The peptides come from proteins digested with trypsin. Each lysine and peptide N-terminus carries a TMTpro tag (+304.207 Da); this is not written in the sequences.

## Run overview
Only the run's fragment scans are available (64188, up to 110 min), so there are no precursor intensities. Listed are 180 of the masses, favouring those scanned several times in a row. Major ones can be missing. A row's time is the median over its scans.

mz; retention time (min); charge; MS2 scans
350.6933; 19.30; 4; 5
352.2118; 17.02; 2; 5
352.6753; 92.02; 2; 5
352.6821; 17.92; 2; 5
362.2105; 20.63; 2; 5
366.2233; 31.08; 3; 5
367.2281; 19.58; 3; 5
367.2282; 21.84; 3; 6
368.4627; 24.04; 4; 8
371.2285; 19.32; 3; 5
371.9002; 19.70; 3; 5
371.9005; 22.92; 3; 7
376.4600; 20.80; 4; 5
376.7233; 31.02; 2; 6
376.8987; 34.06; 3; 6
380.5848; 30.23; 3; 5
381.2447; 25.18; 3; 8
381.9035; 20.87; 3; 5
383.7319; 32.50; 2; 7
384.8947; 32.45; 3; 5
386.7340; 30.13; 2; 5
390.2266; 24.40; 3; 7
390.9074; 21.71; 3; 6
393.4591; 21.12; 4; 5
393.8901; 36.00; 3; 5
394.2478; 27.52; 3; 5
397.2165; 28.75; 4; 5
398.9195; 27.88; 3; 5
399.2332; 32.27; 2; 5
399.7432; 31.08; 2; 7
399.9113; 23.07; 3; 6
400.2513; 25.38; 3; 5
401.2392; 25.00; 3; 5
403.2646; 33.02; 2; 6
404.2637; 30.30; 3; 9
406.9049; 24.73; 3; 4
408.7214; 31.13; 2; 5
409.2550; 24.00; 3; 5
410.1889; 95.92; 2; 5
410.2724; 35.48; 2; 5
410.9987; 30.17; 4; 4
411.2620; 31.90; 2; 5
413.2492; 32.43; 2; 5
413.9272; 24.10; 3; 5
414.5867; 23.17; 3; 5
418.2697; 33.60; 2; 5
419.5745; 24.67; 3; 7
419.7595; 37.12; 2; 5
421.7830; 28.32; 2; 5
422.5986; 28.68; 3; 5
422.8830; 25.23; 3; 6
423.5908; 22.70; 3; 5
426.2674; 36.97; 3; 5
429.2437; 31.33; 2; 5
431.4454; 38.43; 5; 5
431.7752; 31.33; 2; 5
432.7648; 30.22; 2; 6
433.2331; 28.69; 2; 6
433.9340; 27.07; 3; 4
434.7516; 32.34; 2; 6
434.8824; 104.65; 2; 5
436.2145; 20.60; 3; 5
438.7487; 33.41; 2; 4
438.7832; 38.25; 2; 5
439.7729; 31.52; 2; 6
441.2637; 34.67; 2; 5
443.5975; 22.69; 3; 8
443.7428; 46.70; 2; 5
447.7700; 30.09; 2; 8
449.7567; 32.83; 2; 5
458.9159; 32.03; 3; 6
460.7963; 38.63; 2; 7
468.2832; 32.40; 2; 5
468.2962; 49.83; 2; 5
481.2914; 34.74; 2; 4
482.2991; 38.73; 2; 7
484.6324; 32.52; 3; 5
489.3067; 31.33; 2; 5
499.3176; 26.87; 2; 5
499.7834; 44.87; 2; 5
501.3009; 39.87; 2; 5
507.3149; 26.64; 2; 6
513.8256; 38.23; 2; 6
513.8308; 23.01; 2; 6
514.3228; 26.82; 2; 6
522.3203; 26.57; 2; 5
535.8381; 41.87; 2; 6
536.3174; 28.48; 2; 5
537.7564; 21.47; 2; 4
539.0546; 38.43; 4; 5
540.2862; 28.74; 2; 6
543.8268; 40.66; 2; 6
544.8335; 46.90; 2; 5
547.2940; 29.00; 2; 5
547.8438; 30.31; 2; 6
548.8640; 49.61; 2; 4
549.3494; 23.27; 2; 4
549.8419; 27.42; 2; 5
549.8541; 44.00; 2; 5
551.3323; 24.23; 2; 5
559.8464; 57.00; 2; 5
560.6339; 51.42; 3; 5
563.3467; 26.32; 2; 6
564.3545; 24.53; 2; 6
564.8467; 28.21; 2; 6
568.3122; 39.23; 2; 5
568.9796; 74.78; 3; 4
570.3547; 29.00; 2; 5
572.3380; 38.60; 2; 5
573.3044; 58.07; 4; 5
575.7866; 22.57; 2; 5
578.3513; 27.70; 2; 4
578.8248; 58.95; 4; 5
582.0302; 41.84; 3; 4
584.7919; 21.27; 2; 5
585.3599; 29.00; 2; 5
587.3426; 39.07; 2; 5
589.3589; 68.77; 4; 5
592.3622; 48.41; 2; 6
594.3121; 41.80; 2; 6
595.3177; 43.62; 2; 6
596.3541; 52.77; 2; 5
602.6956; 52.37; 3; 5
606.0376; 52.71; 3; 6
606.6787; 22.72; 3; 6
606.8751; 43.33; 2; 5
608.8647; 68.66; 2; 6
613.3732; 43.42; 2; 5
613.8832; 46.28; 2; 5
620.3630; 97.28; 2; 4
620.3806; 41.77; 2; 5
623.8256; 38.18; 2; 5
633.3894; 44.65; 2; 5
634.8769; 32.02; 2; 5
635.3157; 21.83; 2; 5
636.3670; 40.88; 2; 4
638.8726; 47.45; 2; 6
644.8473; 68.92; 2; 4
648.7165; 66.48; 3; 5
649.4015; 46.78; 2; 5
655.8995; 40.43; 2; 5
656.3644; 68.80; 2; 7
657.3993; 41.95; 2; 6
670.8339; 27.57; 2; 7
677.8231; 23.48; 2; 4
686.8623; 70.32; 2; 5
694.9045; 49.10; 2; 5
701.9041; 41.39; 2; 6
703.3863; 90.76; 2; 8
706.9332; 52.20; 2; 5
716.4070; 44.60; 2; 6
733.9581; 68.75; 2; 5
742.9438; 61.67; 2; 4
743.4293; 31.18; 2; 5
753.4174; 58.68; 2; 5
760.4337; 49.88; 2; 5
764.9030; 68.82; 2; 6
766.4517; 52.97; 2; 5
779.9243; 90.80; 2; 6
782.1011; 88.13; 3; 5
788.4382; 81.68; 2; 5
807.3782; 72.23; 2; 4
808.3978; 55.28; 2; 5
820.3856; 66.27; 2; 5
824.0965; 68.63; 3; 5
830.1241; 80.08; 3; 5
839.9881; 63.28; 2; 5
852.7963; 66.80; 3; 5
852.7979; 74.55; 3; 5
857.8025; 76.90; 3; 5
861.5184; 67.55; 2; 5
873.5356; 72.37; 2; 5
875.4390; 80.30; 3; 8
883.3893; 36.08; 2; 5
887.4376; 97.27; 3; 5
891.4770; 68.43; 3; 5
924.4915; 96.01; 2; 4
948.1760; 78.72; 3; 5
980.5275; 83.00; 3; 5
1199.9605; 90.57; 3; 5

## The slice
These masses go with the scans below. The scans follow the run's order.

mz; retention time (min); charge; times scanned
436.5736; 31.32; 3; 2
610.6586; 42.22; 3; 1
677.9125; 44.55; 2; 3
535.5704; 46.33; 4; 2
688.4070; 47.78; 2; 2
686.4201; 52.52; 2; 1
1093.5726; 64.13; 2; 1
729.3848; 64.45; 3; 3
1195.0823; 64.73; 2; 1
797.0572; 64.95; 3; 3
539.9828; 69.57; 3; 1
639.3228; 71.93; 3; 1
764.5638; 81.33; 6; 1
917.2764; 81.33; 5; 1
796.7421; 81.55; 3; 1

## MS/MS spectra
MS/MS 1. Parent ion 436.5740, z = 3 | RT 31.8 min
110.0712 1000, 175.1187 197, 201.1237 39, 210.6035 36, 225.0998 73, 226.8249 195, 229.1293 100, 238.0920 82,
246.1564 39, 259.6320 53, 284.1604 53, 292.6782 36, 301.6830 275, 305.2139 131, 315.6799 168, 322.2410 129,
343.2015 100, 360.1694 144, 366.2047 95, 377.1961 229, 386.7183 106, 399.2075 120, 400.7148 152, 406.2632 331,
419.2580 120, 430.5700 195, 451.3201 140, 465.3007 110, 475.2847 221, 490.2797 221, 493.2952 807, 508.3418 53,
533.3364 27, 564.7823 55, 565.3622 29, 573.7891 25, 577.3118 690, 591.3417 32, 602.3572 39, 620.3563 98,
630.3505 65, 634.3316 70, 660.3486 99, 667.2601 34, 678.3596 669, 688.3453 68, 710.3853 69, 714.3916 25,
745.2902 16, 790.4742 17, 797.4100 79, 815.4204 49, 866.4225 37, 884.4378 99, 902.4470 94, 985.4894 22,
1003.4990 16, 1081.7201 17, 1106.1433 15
Potential peptides: {"TSHTSIMAR": "99%"}
Annotation:
110.0712 → Imm-H
493.2952 → b2
577.3118 → y5
678.3596 → y6
406.2632 → b1
377.1961 → y3
490.2797 → y4
475.2847 → b2-18
175.1187 → y1
430.5700 → p-18^3+
315.6799 → b3^2+
400.7148 → b5-18^2+
360.1694 → y3-17
305.2139 → cleaved tag
399.2075 → y7-18^2+
465.3007 → a2
229.1293 → y2-17
884.4378 → y8-18
660.3486 → y6-18
366.2047 → b4^2+
902.4470 → y8
797.4100 → y7-18
225.0998 → internal SH
630.3505 → b3
815.4204 → y7
201.1237 → internal SI
246.1564 → y2
602.3572 → a3

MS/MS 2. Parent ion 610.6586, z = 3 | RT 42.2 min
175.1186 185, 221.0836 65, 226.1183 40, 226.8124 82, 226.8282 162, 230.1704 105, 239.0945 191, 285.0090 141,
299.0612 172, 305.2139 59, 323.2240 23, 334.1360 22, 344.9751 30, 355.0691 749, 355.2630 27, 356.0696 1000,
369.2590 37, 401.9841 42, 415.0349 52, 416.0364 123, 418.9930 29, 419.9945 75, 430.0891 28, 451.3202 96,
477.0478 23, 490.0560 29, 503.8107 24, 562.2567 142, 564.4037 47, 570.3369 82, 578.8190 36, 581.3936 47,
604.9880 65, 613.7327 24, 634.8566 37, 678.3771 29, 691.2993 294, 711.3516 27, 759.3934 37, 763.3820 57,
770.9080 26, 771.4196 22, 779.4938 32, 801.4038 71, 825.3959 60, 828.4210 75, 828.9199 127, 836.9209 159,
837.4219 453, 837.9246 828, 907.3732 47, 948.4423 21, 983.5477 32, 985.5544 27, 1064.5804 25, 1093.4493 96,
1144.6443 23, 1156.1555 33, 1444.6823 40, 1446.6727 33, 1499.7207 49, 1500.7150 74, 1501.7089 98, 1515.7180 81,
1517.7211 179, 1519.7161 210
Potential peptides: {"KWTDQ[Deamidated]SGQDR": "99%"}
Annotation:
691.2993 → y6
175.1186 → y1
562.2567 → y5
828.9199 → b9^2+ isotope
1093.4493 → y9
570.3369 → b4^2+
828.4210 → b9^2+
604.9880 → p-17^3+
305.2139 → cleaved tag
907.3732 → y8
634.8566 → b5^2+
369.2590 → b1^2+
678.3771 → b6^2+
770.9080 → b8^2+

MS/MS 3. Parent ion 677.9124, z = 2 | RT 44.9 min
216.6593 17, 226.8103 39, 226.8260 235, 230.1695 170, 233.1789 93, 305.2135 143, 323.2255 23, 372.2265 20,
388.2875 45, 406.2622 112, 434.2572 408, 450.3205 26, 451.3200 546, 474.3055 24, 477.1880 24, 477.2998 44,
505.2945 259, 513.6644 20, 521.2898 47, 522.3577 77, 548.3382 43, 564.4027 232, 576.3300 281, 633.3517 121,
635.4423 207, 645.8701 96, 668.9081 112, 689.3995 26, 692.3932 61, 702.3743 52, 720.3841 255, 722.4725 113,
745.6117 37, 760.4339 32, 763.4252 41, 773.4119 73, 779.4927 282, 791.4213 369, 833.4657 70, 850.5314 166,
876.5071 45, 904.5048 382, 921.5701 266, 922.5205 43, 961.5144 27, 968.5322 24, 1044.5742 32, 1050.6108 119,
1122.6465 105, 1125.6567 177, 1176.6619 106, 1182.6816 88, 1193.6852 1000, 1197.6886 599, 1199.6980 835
Potential peptides: {"EAAGSALK": "99%"}
Annotation:
451.3200 → y1
434.2572 → b1
904.5048 → b7
791.4213 → b6
779.4927 → y5
576.3300 → b3
921.5701 → y7
505.2945 → b2
720.3841 → b5
564.4027 → y2
635.4423 → y3
850.5314 → y6
305.2135 → cleaved tag
633.3517 → b4
722.4725 → y4
668.9081 → p-18^2+
406.2622 → a1
773.4119 → b6-18
692.3932 → a5
702.3743 → b5-18
876.5071 → a7
477.2998 → a2
548.3382 → a3
763.4252 → a6

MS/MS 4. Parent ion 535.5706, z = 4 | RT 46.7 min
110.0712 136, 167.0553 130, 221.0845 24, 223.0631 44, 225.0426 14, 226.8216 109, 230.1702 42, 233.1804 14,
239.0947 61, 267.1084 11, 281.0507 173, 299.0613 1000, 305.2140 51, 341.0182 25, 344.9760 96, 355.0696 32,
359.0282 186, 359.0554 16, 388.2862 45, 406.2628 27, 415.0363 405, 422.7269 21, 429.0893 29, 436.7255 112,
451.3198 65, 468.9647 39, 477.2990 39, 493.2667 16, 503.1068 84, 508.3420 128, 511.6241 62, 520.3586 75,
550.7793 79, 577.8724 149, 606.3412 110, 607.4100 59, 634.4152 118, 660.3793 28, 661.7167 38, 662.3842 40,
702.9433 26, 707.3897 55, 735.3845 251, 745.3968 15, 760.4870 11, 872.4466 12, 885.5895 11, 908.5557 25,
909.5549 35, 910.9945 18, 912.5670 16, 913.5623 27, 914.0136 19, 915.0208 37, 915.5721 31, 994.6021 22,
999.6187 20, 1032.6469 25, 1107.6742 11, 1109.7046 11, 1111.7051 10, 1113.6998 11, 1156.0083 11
Potential peptides: {"TAEEHLDKVGK": "99%"}
Annotation:
735.3845 → b4
577.8724 → y5^2+
110.0712 → Imm-H
508.3420 → y2
634.4152 → y6^2+
436.7255 → b5^2+
606.3412 → b3
550.7793 → b7^2+
520.3586 → y4^2+
451.3198 → y1
511.6241 → b8^3+
607.4100 → y3
707.3897 → a4
305.2140 → cleaved tag
477.2990 → b2
468.9647 → y7^3+
406.2628 → b1
702.9433 → y7^2+
493.2667 → b6^2+
872.4466 → b5
760.4870 → internal LDKV

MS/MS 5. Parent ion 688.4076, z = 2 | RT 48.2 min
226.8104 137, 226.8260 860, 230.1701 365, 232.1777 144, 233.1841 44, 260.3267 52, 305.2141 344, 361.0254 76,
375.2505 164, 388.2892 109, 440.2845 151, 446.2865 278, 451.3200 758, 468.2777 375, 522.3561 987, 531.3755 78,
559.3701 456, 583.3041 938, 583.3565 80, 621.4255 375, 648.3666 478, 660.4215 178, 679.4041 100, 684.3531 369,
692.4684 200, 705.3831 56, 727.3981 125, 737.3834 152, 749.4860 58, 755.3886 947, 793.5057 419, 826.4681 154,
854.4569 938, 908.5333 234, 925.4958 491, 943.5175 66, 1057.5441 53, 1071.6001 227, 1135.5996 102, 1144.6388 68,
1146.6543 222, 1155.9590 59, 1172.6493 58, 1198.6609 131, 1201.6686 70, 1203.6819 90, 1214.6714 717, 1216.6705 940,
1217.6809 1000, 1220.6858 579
Potential peptides: {"YDTAVAK": "99%"}
Annotation:
522.3561 → y2
755.3886 → b4
583.3041 → b2
854.4569 → b5
451.3200 → y1
925.4958 → b6
793.5057 → y5
468.2777 → b1
621.4255 → y3
684.3531 → b3
305.2141 → cleaved tag
908.5333 → y6
692.4684 → y4
826.4681 → a5
737.3834 → b4-18
440.2845 → a1
727.3981 → a4
679.4041 → p-18^2+

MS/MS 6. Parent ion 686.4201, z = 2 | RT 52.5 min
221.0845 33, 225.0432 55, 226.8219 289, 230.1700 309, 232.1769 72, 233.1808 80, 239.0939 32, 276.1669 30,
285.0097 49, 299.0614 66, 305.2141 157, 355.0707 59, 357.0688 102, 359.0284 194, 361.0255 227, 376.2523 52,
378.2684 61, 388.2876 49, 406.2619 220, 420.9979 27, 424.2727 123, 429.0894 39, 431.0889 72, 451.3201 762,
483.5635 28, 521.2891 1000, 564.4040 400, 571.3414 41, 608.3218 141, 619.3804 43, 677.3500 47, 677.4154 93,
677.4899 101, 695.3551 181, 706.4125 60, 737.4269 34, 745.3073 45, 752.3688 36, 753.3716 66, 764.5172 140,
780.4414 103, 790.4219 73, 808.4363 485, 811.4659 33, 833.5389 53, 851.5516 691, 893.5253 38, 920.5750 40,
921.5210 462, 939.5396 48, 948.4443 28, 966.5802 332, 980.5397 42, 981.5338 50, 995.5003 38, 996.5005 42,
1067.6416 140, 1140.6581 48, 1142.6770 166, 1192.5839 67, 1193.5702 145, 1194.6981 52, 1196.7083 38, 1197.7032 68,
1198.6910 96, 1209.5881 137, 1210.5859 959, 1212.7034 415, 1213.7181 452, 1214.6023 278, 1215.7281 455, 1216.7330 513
Potential peptides: unassigned

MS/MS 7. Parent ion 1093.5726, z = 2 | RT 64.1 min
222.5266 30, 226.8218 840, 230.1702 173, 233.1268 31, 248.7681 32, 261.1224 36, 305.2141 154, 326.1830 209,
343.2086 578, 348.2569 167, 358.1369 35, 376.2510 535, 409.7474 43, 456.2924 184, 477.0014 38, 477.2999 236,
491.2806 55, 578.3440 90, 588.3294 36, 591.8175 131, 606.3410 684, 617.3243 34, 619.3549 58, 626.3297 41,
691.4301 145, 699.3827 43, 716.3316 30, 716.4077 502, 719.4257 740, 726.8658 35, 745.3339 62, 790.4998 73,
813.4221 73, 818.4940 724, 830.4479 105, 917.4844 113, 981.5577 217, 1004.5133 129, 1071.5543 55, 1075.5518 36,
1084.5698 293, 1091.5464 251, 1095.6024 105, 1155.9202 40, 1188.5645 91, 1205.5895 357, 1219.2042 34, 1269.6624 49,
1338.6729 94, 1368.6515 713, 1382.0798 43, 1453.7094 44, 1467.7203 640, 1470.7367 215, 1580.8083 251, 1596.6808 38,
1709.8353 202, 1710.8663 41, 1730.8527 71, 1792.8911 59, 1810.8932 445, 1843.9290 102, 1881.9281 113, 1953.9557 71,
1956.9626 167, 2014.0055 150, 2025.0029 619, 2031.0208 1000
Potential peptides: {"ATEIVYNSSSNPYIPAR": "99%"}
Annotation:
719.4257 → b4
818.4940 → b5
1368.6515 → y12
606.3410 → b3
1467.7203 → y13
343.2086 → y3
376.2510 → b1
716.4077 → y6
1810.8932 → y16
1205.5895 → y11
1084.5698 → p-18^2+
1091.5464 → y10
1580.8083 → y14
477.2999 → b2
981.5577 → b6
1470.7367 → b11
326.1830 → y3-17
1709.8353 → y15
456.2924 → y4
348.2569 → a1
305.2141 → cleaved tag
691.4301 → a4
1004.5133 → y9
917.4844 → y8
830.4479 → y7
1095.6024 → b7
1843.9290 → b14
1338.6729 → b10-18
1188.5645 → y11-17
578.3440 → a3
790.4998 → a5
813.4221 → y7-17
1730.8527 → b13
1792.8911 → y16-18
619.3549 → y5
1269.6624 → b9
1453.7094 → b11-17
699.3827 → y6-17
588.3294 → b3-18
261.1224 → internal PY
233.1268 → internal PY-28

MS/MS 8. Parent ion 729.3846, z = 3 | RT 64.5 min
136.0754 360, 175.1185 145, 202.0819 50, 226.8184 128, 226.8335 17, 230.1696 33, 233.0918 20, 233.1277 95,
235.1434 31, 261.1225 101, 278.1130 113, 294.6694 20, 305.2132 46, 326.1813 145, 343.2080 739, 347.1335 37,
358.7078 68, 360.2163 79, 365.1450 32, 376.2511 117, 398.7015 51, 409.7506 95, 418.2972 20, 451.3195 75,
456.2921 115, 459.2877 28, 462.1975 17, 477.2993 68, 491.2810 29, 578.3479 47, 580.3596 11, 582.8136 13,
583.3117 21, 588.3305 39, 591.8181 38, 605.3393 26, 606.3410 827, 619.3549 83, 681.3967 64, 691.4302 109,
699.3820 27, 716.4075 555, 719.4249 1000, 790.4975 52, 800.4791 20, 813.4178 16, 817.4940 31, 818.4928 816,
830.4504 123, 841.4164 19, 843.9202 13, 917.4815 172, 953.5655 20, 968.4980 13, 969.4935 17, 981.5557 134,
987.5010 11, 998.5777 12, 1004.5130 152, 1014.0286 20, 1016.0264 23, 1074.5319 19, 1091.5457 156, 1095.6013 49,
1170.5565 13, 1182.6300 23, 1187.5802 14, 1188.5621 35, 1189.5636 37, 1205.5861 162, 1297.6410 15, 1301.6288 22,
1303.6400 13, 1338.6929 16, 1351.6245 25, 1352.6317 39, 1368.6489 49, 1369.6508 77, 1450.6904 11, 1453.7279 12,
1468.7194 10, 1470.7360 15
Same neutral mass as scan 7, in a different charge state and at about the same time. Recurring here: scan 7's y5, y6, y7, y8, y9, y10, y11 and y12.
Potential peptides: {"ATEIVYNSSSNPYIPAR": "99%"}
Annotation:
719.4249 → b4
606.3410 → b3
818.4928 → b5
343.2080 → y3
716.4075 → y6
136.0754 → Imm-Y
917.4815 → y8
1205.5861 → y11
1091.5457 → y10
1004.5130 → y9
326.1813 → y3-17
175.1185 → y1
981.5557 → b6
830.4504 → y7
376.2511 → b1
456.2921 → y4
278.1130 → internal YN
691.4302 → a4
261.1225 → internal PY
233.1277 → internal PY-28
619.3549 → y5
1369.6508 → y12 isotope
477.2993 → b2
358.7078 → y6^2+
790.4975 → a5
202.0819 → internal NS
1095.6013 → b7
1368.6489 → y12
578.3479 → a3
305.2132 → cleaved tag
1352.6317 → y12-17 isotope
588.3305 → b3-18
347.1335 → internal YNS-18
1189.5636 → y11-17 isotope
1188.5621 → y11-17
365.1450 → internal YNS
459.2877 → b2-18
699.3820 → y6-17
1351.6245 → y12-17
1182.6300 → b8
953.5655 → a6
800.4791 → b5-18
462.1975 → internal SNPY
813.4178 → y7-17
1338.6929 → b10-18
1470.7360 → b11
1187.5802 → y11-18
1450.6904 → y13-17

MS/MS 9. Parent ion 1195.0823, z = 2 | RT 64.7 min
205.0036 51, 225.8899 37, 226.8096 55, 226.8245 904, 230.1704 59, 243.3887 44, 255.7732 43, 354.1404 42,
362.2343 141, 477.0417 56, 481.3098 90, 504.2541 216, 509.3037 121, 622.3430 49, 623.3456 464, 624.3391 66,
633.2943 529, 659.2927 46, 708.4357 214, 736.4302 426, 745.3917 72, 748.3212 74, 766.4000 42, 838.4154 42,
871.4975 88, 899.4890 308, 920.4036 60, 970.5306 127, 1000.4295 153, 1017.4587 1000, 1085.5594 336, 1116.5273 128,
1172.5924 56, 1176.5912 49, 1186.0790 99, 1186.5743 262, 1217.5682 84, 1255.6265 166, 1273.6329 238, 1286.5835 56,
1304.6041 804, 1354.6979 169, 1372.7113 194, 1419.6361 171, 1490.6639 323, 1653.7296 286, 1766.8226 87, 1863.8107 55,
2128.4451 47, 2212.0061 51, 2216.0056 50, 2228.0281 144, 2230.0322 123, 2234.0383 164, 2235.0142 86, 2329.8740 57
Potential peptides: {"GFNIYADSTVPATDESQNR": "99%"}
Annotation:
1017.4587 → y9
1304.6041 → y12
633.2943 → y5
623.3456 → b3
736.4302 → b4
1085.5594 → b7
1490.6639 → y14
899.4890 → b5
1653.7296 → y15
1186.5743 → p-17^2+
1273.6329 → b9
504.2541 → y4
708.4357 → a4
1372.7113 → b10
1419.6361 → y13
1354.6979 → b10-18
1255.6265 → b9-18
1000.4295 → y9-17
362.2343 → b1
1116.5273 → y10
970.5306 → b6
509.3037 → b2
1186.0790 → p-18^2+
481.3098 → a2
871.4975 → a5
1766.8226 → y16
1217.5682 → y11
748.3212 → y6
920.4036 → y8
1286.5835 → y12-18
1172.5924 → b8
1863.8107 → y17-17

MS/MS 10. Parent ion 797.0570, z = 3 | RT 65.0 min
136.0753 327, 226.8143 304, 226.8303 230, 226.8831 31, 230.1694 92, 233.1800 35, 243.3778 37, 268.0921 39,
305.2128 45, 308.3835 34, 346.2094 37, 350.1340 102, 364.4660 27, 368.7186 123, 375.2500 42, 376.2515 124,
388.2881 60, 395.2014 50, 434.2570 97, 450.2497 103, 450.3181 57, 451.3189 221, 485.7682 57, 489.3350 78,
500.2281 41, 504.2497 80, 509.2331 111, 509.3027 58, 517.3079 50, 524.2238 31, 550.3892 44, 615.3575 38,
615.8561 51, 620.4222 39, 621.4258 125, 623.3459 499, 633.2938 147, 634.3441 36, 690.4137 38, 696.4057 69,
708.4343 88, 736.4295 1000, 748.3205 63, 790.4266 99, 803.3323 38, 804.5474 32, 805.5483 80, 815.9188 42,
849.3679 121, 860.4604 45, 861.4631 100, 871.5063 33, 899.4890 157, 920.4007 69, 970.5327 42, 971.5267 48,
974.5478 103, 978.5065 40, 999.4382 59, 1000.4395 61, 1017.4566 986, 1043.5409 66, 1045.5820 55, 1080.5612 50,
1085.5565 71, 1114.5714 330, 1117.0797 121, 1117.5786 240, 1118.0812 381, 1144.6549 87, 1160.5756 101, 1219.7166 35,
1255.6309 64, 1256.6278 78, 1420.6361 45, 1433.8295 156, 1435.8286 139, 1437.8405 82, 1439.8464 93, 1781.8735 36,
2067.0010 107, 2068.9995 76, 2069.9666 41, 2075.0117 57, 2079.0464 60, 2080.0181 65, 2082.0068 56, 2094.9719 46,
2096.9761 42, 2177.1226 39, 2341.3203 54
The same neutral mass as scan 9, at another charge and at about the same time. Shared peaks include that scan's b5, b6, b7, y4, y5, y6, y8 and y9.
Potential peptides: {"GFNIYADSTVPATDESQNR": "99%"}
Annotation:
736.4295 → b4
1017.4566 → y9
623.3459 → b3
136.0753 → Imm-Y
899.4890 → b5
633.2938 → y5
849.3679 → y7
509.2331 → y9^2+
350.1340 → internal YAD
708.4343 → a4
504.2497 → y4
1256.6278 → b9-18 isotope
1085.5565 → b7
920.4007 → y8
1255.6309 → b9-18
748.3205 → y6
1000.4395 → y9-17
999.4382 → y9-18
509.3027 → b2
305.2128 → cleaved tag
970.5327 → b6
500.2281 → y9-18^2+
Likely also present: ALGEDAIAVK (2+), giving y1 451.3189, b2 489.3350, y2 550.3892, y3 621.4258, b5 790.4266, y5 805.5483, b6 861.4631, b7 974.5478, b8 1045.5820, b9 1144.6549, y9 1219.7166

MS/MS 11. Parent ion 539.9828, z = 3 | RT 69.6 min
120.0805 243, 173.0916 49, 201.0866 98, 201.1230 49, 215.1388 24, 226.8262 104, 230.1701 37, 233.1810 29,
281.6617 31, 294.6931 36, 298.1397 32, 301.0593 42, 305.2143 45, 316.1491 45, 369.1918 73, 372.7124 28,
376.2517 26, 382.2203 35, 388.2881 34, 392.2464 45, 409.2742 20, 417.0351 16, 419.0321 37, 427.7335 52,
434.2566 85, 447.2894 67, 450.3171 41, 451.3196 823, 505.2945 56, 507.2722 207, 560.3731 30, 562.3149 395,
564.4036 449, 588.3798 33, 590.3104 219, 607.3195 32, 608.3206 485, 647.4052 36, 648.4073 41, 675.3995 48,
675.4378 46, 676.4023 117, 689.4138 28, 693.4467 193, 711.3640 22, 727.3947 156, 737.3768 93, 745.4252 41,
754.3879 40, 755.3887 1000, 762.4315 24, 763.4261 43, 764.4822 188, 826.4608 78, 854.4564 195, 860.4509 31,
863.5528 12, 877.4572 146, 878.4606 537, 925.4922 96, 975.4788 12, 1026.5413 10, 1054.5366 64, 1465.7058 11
Potential peptides: {"SN[Deamidated]TFVAELK": "99%"}
Annotation:
755.3887 → b4
451.3196 → y1
608.3206 → b3
564.4036 → y2
120.0805 → Imm-F
590.3104 → b3-18
507.2722 → b2
854.4564 → b5
693.4467 → y3
764.4822 → y4
727.3947 → a4
201.0866 → internal AE
925.4922 → b6
737.3768 → b4-18
826.4608 → a5
1054.5366 → b7
173.0916 → internal AE-28
675.4378 → y3-18
305.2143 → cleaved tag
392.2464 → b1
863.5528 → y5
1026.5413 → a7

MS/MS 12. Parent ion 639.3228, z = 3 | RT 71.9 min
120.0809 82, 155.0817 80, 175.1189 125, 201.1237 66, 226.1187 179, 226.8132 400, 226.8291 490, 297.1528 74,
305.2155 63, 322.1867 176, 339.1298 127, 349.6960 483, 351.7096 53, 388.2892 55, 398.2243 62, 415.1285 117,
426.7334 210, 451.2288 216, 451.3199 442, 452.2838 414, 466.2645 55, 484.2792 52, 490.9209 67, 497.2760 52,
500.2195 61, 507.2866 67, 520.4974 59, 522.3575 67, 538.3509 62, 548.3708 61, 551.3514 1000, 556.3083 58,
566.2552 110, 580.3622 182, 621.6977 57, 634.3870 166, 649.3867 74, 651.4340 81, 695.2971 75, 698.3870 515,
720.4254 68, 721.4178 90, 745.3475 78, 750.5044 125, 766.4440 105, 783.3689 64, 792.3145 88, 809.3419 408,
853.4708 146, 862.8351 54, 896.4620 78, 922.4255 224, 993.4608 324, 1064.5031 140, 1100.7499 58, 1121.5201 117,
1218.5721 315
Potential peptides: {"FVM[Oxidation]PGAALNEDEFR": "99%"}
Annotation:
551.3514 → b2
698.3870 → b3
452.2838 → b1
809.3419 → y6
993.4608 → y8
1218.5721 → y11
922.4255 → y7
451.2288 → y3
226.1187 → y3^2+
322.1867 → y2
634.3870 → b3-64
1064.5031 → y9
175.1189 → y1
1121.5201 → y10
566.2552 → y4
792.3145 → y6-17
120.0809 → Imm-F
155.0817 → internal PG
695.2971 → y5
297.1528 → internal PGAA
305.2155 → cleaved tag

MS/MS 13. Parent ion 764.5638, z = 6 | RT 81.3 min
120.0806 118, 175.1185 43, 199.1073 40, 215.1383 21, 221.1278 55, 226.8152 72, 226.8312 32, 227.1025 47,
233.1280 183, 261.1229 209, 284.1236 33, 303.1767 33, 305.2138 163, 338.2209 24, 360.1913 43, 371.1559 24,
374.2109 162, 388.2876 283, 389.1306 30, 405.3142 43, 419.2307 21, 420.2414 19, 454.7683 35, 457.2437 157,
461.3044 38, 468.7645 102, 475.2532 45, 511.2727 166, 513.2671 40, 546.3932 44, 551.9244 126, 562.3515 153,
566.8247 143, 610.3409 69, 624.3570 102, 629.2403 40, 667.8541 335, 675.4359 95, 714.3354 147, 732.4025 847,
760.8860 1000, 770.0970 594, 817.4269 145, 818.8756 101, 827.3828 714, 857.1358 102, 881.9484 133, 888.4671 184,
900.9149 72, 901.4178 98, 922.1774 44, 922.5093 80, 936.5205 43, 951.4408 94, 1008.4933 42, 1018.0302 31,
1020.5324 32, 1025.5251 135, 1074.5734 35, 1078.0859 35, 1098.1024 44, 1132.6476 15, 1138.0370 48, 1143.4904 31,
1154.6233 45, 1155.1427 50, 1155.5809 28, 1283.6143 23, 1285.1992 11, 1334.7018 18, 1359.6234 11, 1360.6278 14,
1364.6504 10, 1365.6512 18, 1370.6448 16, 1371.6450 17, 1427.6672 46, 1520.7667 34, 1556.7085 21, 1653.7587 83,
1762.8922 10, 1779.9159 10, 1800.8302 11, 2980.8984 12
Potential peptides: {"DRFNVPVSDADIEKLPYITFPEGSEEHTYLHAQR": "99%"}
Annotation:
760.8860 → b11^2+
732.4025 → b14^3+
827.3828 → y14^2+
770.0970 → b15^3+
667.8541 → b9^2+
261.1229 → internal PY
888.4671 → y7
233.1280 → internal PY-28
511.2727 → y4
305.2138 → cleaved tag
374.2109 → y3
562.3515 → internal EK
714.3354 → y12^2+
817.4269 → b12^2+
566.8247 → b7^2+
1025.5251 → y8
881.9484 → b13^2+
551.9244 → y14^3+
120.0806 → Imm-F
468.7645 → b5^2+
624.3570 → y5
818.8756 → y14-17^2+
901.4178 → y15^2+ isotope
675.4359 → internal IEK
951.4408 → y16^2+
1653.7587 → y14
900.9149 → y15^2+
610.3409 → b8^2+
1138.0370 → y19^2+
227.1025 → internal PE
1427.6672 → y12
475.2532 → internal PYIT
546.3932 → internal KL
1098.1024 → b14^2+
175.1185 → y1
936.5205 → b5
1008.4933 → y8-17
199.1073 → internal PE-28
513.2671 → y8^2+
629.2403 → internal PEGSEE
1520.7667 → b11
284.1236 → internal PEG
303.1767 → y2
389.1306 → internal SDAD
371.1559 → internal PEGS
1283.6143 → y10
215.1383 → internal IT
419.2307 → b4^2+
1556.7085 → y13
420.2414 → b1
1334.7018 → b9
1371.6450 → y11 isotope
1370.6448 → y11
1132.6476 → b7
1800.8302 → y15
1762.8922 → b13

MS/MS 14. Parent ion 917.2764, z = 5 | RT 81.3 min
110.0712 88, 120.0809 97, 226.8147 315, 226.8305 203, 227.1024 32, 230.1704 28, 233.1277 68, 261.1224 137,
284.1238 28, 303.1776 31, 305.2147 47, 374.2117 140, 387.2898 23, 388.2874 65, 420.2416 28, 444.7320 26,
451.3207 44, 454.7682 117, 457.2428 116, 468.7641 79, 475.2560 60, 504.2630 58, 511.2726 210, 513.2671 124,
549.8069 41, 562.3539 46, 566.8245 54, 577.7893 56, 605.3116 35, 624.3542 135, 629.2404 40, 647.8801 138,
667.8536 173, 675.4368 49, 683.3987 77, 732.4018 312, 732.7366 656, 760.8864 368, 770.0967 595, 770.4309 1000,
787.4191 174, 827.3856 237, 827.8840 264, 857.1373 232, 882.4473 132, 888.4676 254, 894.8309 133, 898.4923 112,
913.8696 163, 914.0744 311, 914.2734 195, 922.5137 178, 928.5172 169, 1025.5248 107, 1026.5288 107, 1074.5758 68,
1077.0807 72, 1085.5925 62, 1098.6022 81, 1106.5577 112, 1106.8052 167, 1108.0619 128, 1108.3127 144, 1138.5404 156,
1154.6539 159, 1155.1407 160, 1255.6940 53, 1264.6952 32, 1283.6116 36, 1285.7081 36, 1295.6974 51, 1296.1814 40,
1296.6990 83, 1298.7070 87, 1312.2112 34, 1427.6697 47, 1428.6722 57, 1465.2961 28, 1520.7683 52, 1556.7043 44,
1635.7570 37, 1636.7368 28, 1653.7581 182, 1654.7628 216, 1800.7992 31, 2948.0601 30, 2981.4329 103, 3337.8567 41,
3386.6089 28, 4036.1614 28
The same neutral mass as scan 13, at another charge and at about the same time. The peaks in common include scan 13's y7, y8, y8^2+, y10, y12, y13, y14 and y14^2+.
Potential peptides: {"DRFNVPVSDADIEKLPYITFPEGSEEHTYLHAQR": "99%"}
Annotation:
770.4309 → b15^3+ isotope
732.7366 → b14^3+ isotope
770.0967 → b15^3+
760.8864 → b11^2+
732.4018 → b14^3+
914.0744 → p-17^5+ isotope
827.8840 → y14^2+ isotope
888.4676 → y7
827.3856 → y14^2+
1654.7628 → y14 isotope
511.2726 → y4
914.2734 → p-17^5+ 2nd isotope
1653.7581 → y14
787.4191 → y6
667.8536 → b9^2+
913.8696 → p-17^5+
374.2117 → y3
624.3542 → y5
513.2671 → y8^2+
1026.5288 → y8 isotope
1025.5248 → y8
120.0809 → Imm-F
110.0712 → Imm-H
468.7641 → b5^2+
475.2560 → internal PYIT
504.2630 → y8-18^2+
1428.6722 → y12 isotope
577.7893 → y9^2+
566.8245 → b7^2+
1520.7683 → b11
675.4368 → internal IEK
1427.6697 → y12
305.2147 → cleaved tag
1556.7043 → y13
629.2404 → internal PEGSEE
1635.7570 → y14-18
1283.6116 → y10
303.1776 → y2
284.1238 → internal PEG
1465.2961 → b20^2+
1636.7368 → y14-17
420.2416 → b1

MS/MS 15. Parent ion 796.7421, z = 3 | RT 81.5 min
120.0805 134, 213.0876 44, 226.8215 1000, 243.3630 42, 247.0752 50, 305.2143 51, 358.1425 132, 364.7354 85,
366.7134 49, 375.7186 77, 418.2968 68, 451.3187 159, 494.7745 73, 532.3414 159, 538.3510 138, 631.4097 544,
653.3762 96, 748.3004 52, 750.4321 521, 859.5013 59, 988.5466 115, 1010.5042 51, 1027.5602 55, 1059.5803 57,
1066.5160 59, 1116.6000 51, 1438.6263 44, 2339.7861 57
Potential peptides: {"INVPMEAGFDMEPDSK": "99%"}
Annotation:
631.4097 → b3
750.4321 → y4
451.3187 → y1
532.3414 → b2
538.3510 → y2
120.0805 → Imm-F
358.1425 → internal PME
988.5466 → b6
653.3762 → y3
375.7186 → y4^2+
418.2968 → b1
859.5013 → b5
1059.5803 → b7
1010.5042 → y6
1116.6000 → b8
305.2143 → cleaved tag
247.0752 → internal DM
366.7134 → y4-18^2+
213.0876 → internal PD

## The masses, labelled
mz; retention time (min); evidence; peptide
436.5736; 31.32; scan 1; TSHTSIMAR
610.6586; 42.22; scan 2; KWTDQ[Deamidated]SGQDR
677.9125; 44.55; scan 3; EAAGSALK
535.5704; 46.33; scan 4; TAEEHLDKVGK
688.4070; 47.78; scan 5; YDTAVAK
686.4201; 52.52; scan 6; unassigned
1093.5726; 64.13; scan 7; ATEIVYNSSSNPYIPAR
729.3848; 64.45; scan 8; ATEIVYNSSSNPYIPAR
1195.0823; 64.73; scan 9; GFNIYADSTVPATDESQNR
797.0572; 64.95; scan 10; GFNIYADSTVPATDESQNR
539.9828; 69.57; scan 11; SN[Deamidated]TFVAELK
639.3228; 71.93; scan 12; FVM[Oxidation]PGAALNEDEFR
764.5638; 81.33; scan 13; DRFNVPVSDADIEKLPYITFPEGSEEHTYLHAQR
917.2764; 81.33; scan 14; DRFNVPVSDADIEKLPYITFPEGSEEHTYLHAQR
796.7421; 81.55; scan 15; INVPMEAGFDMEPDSK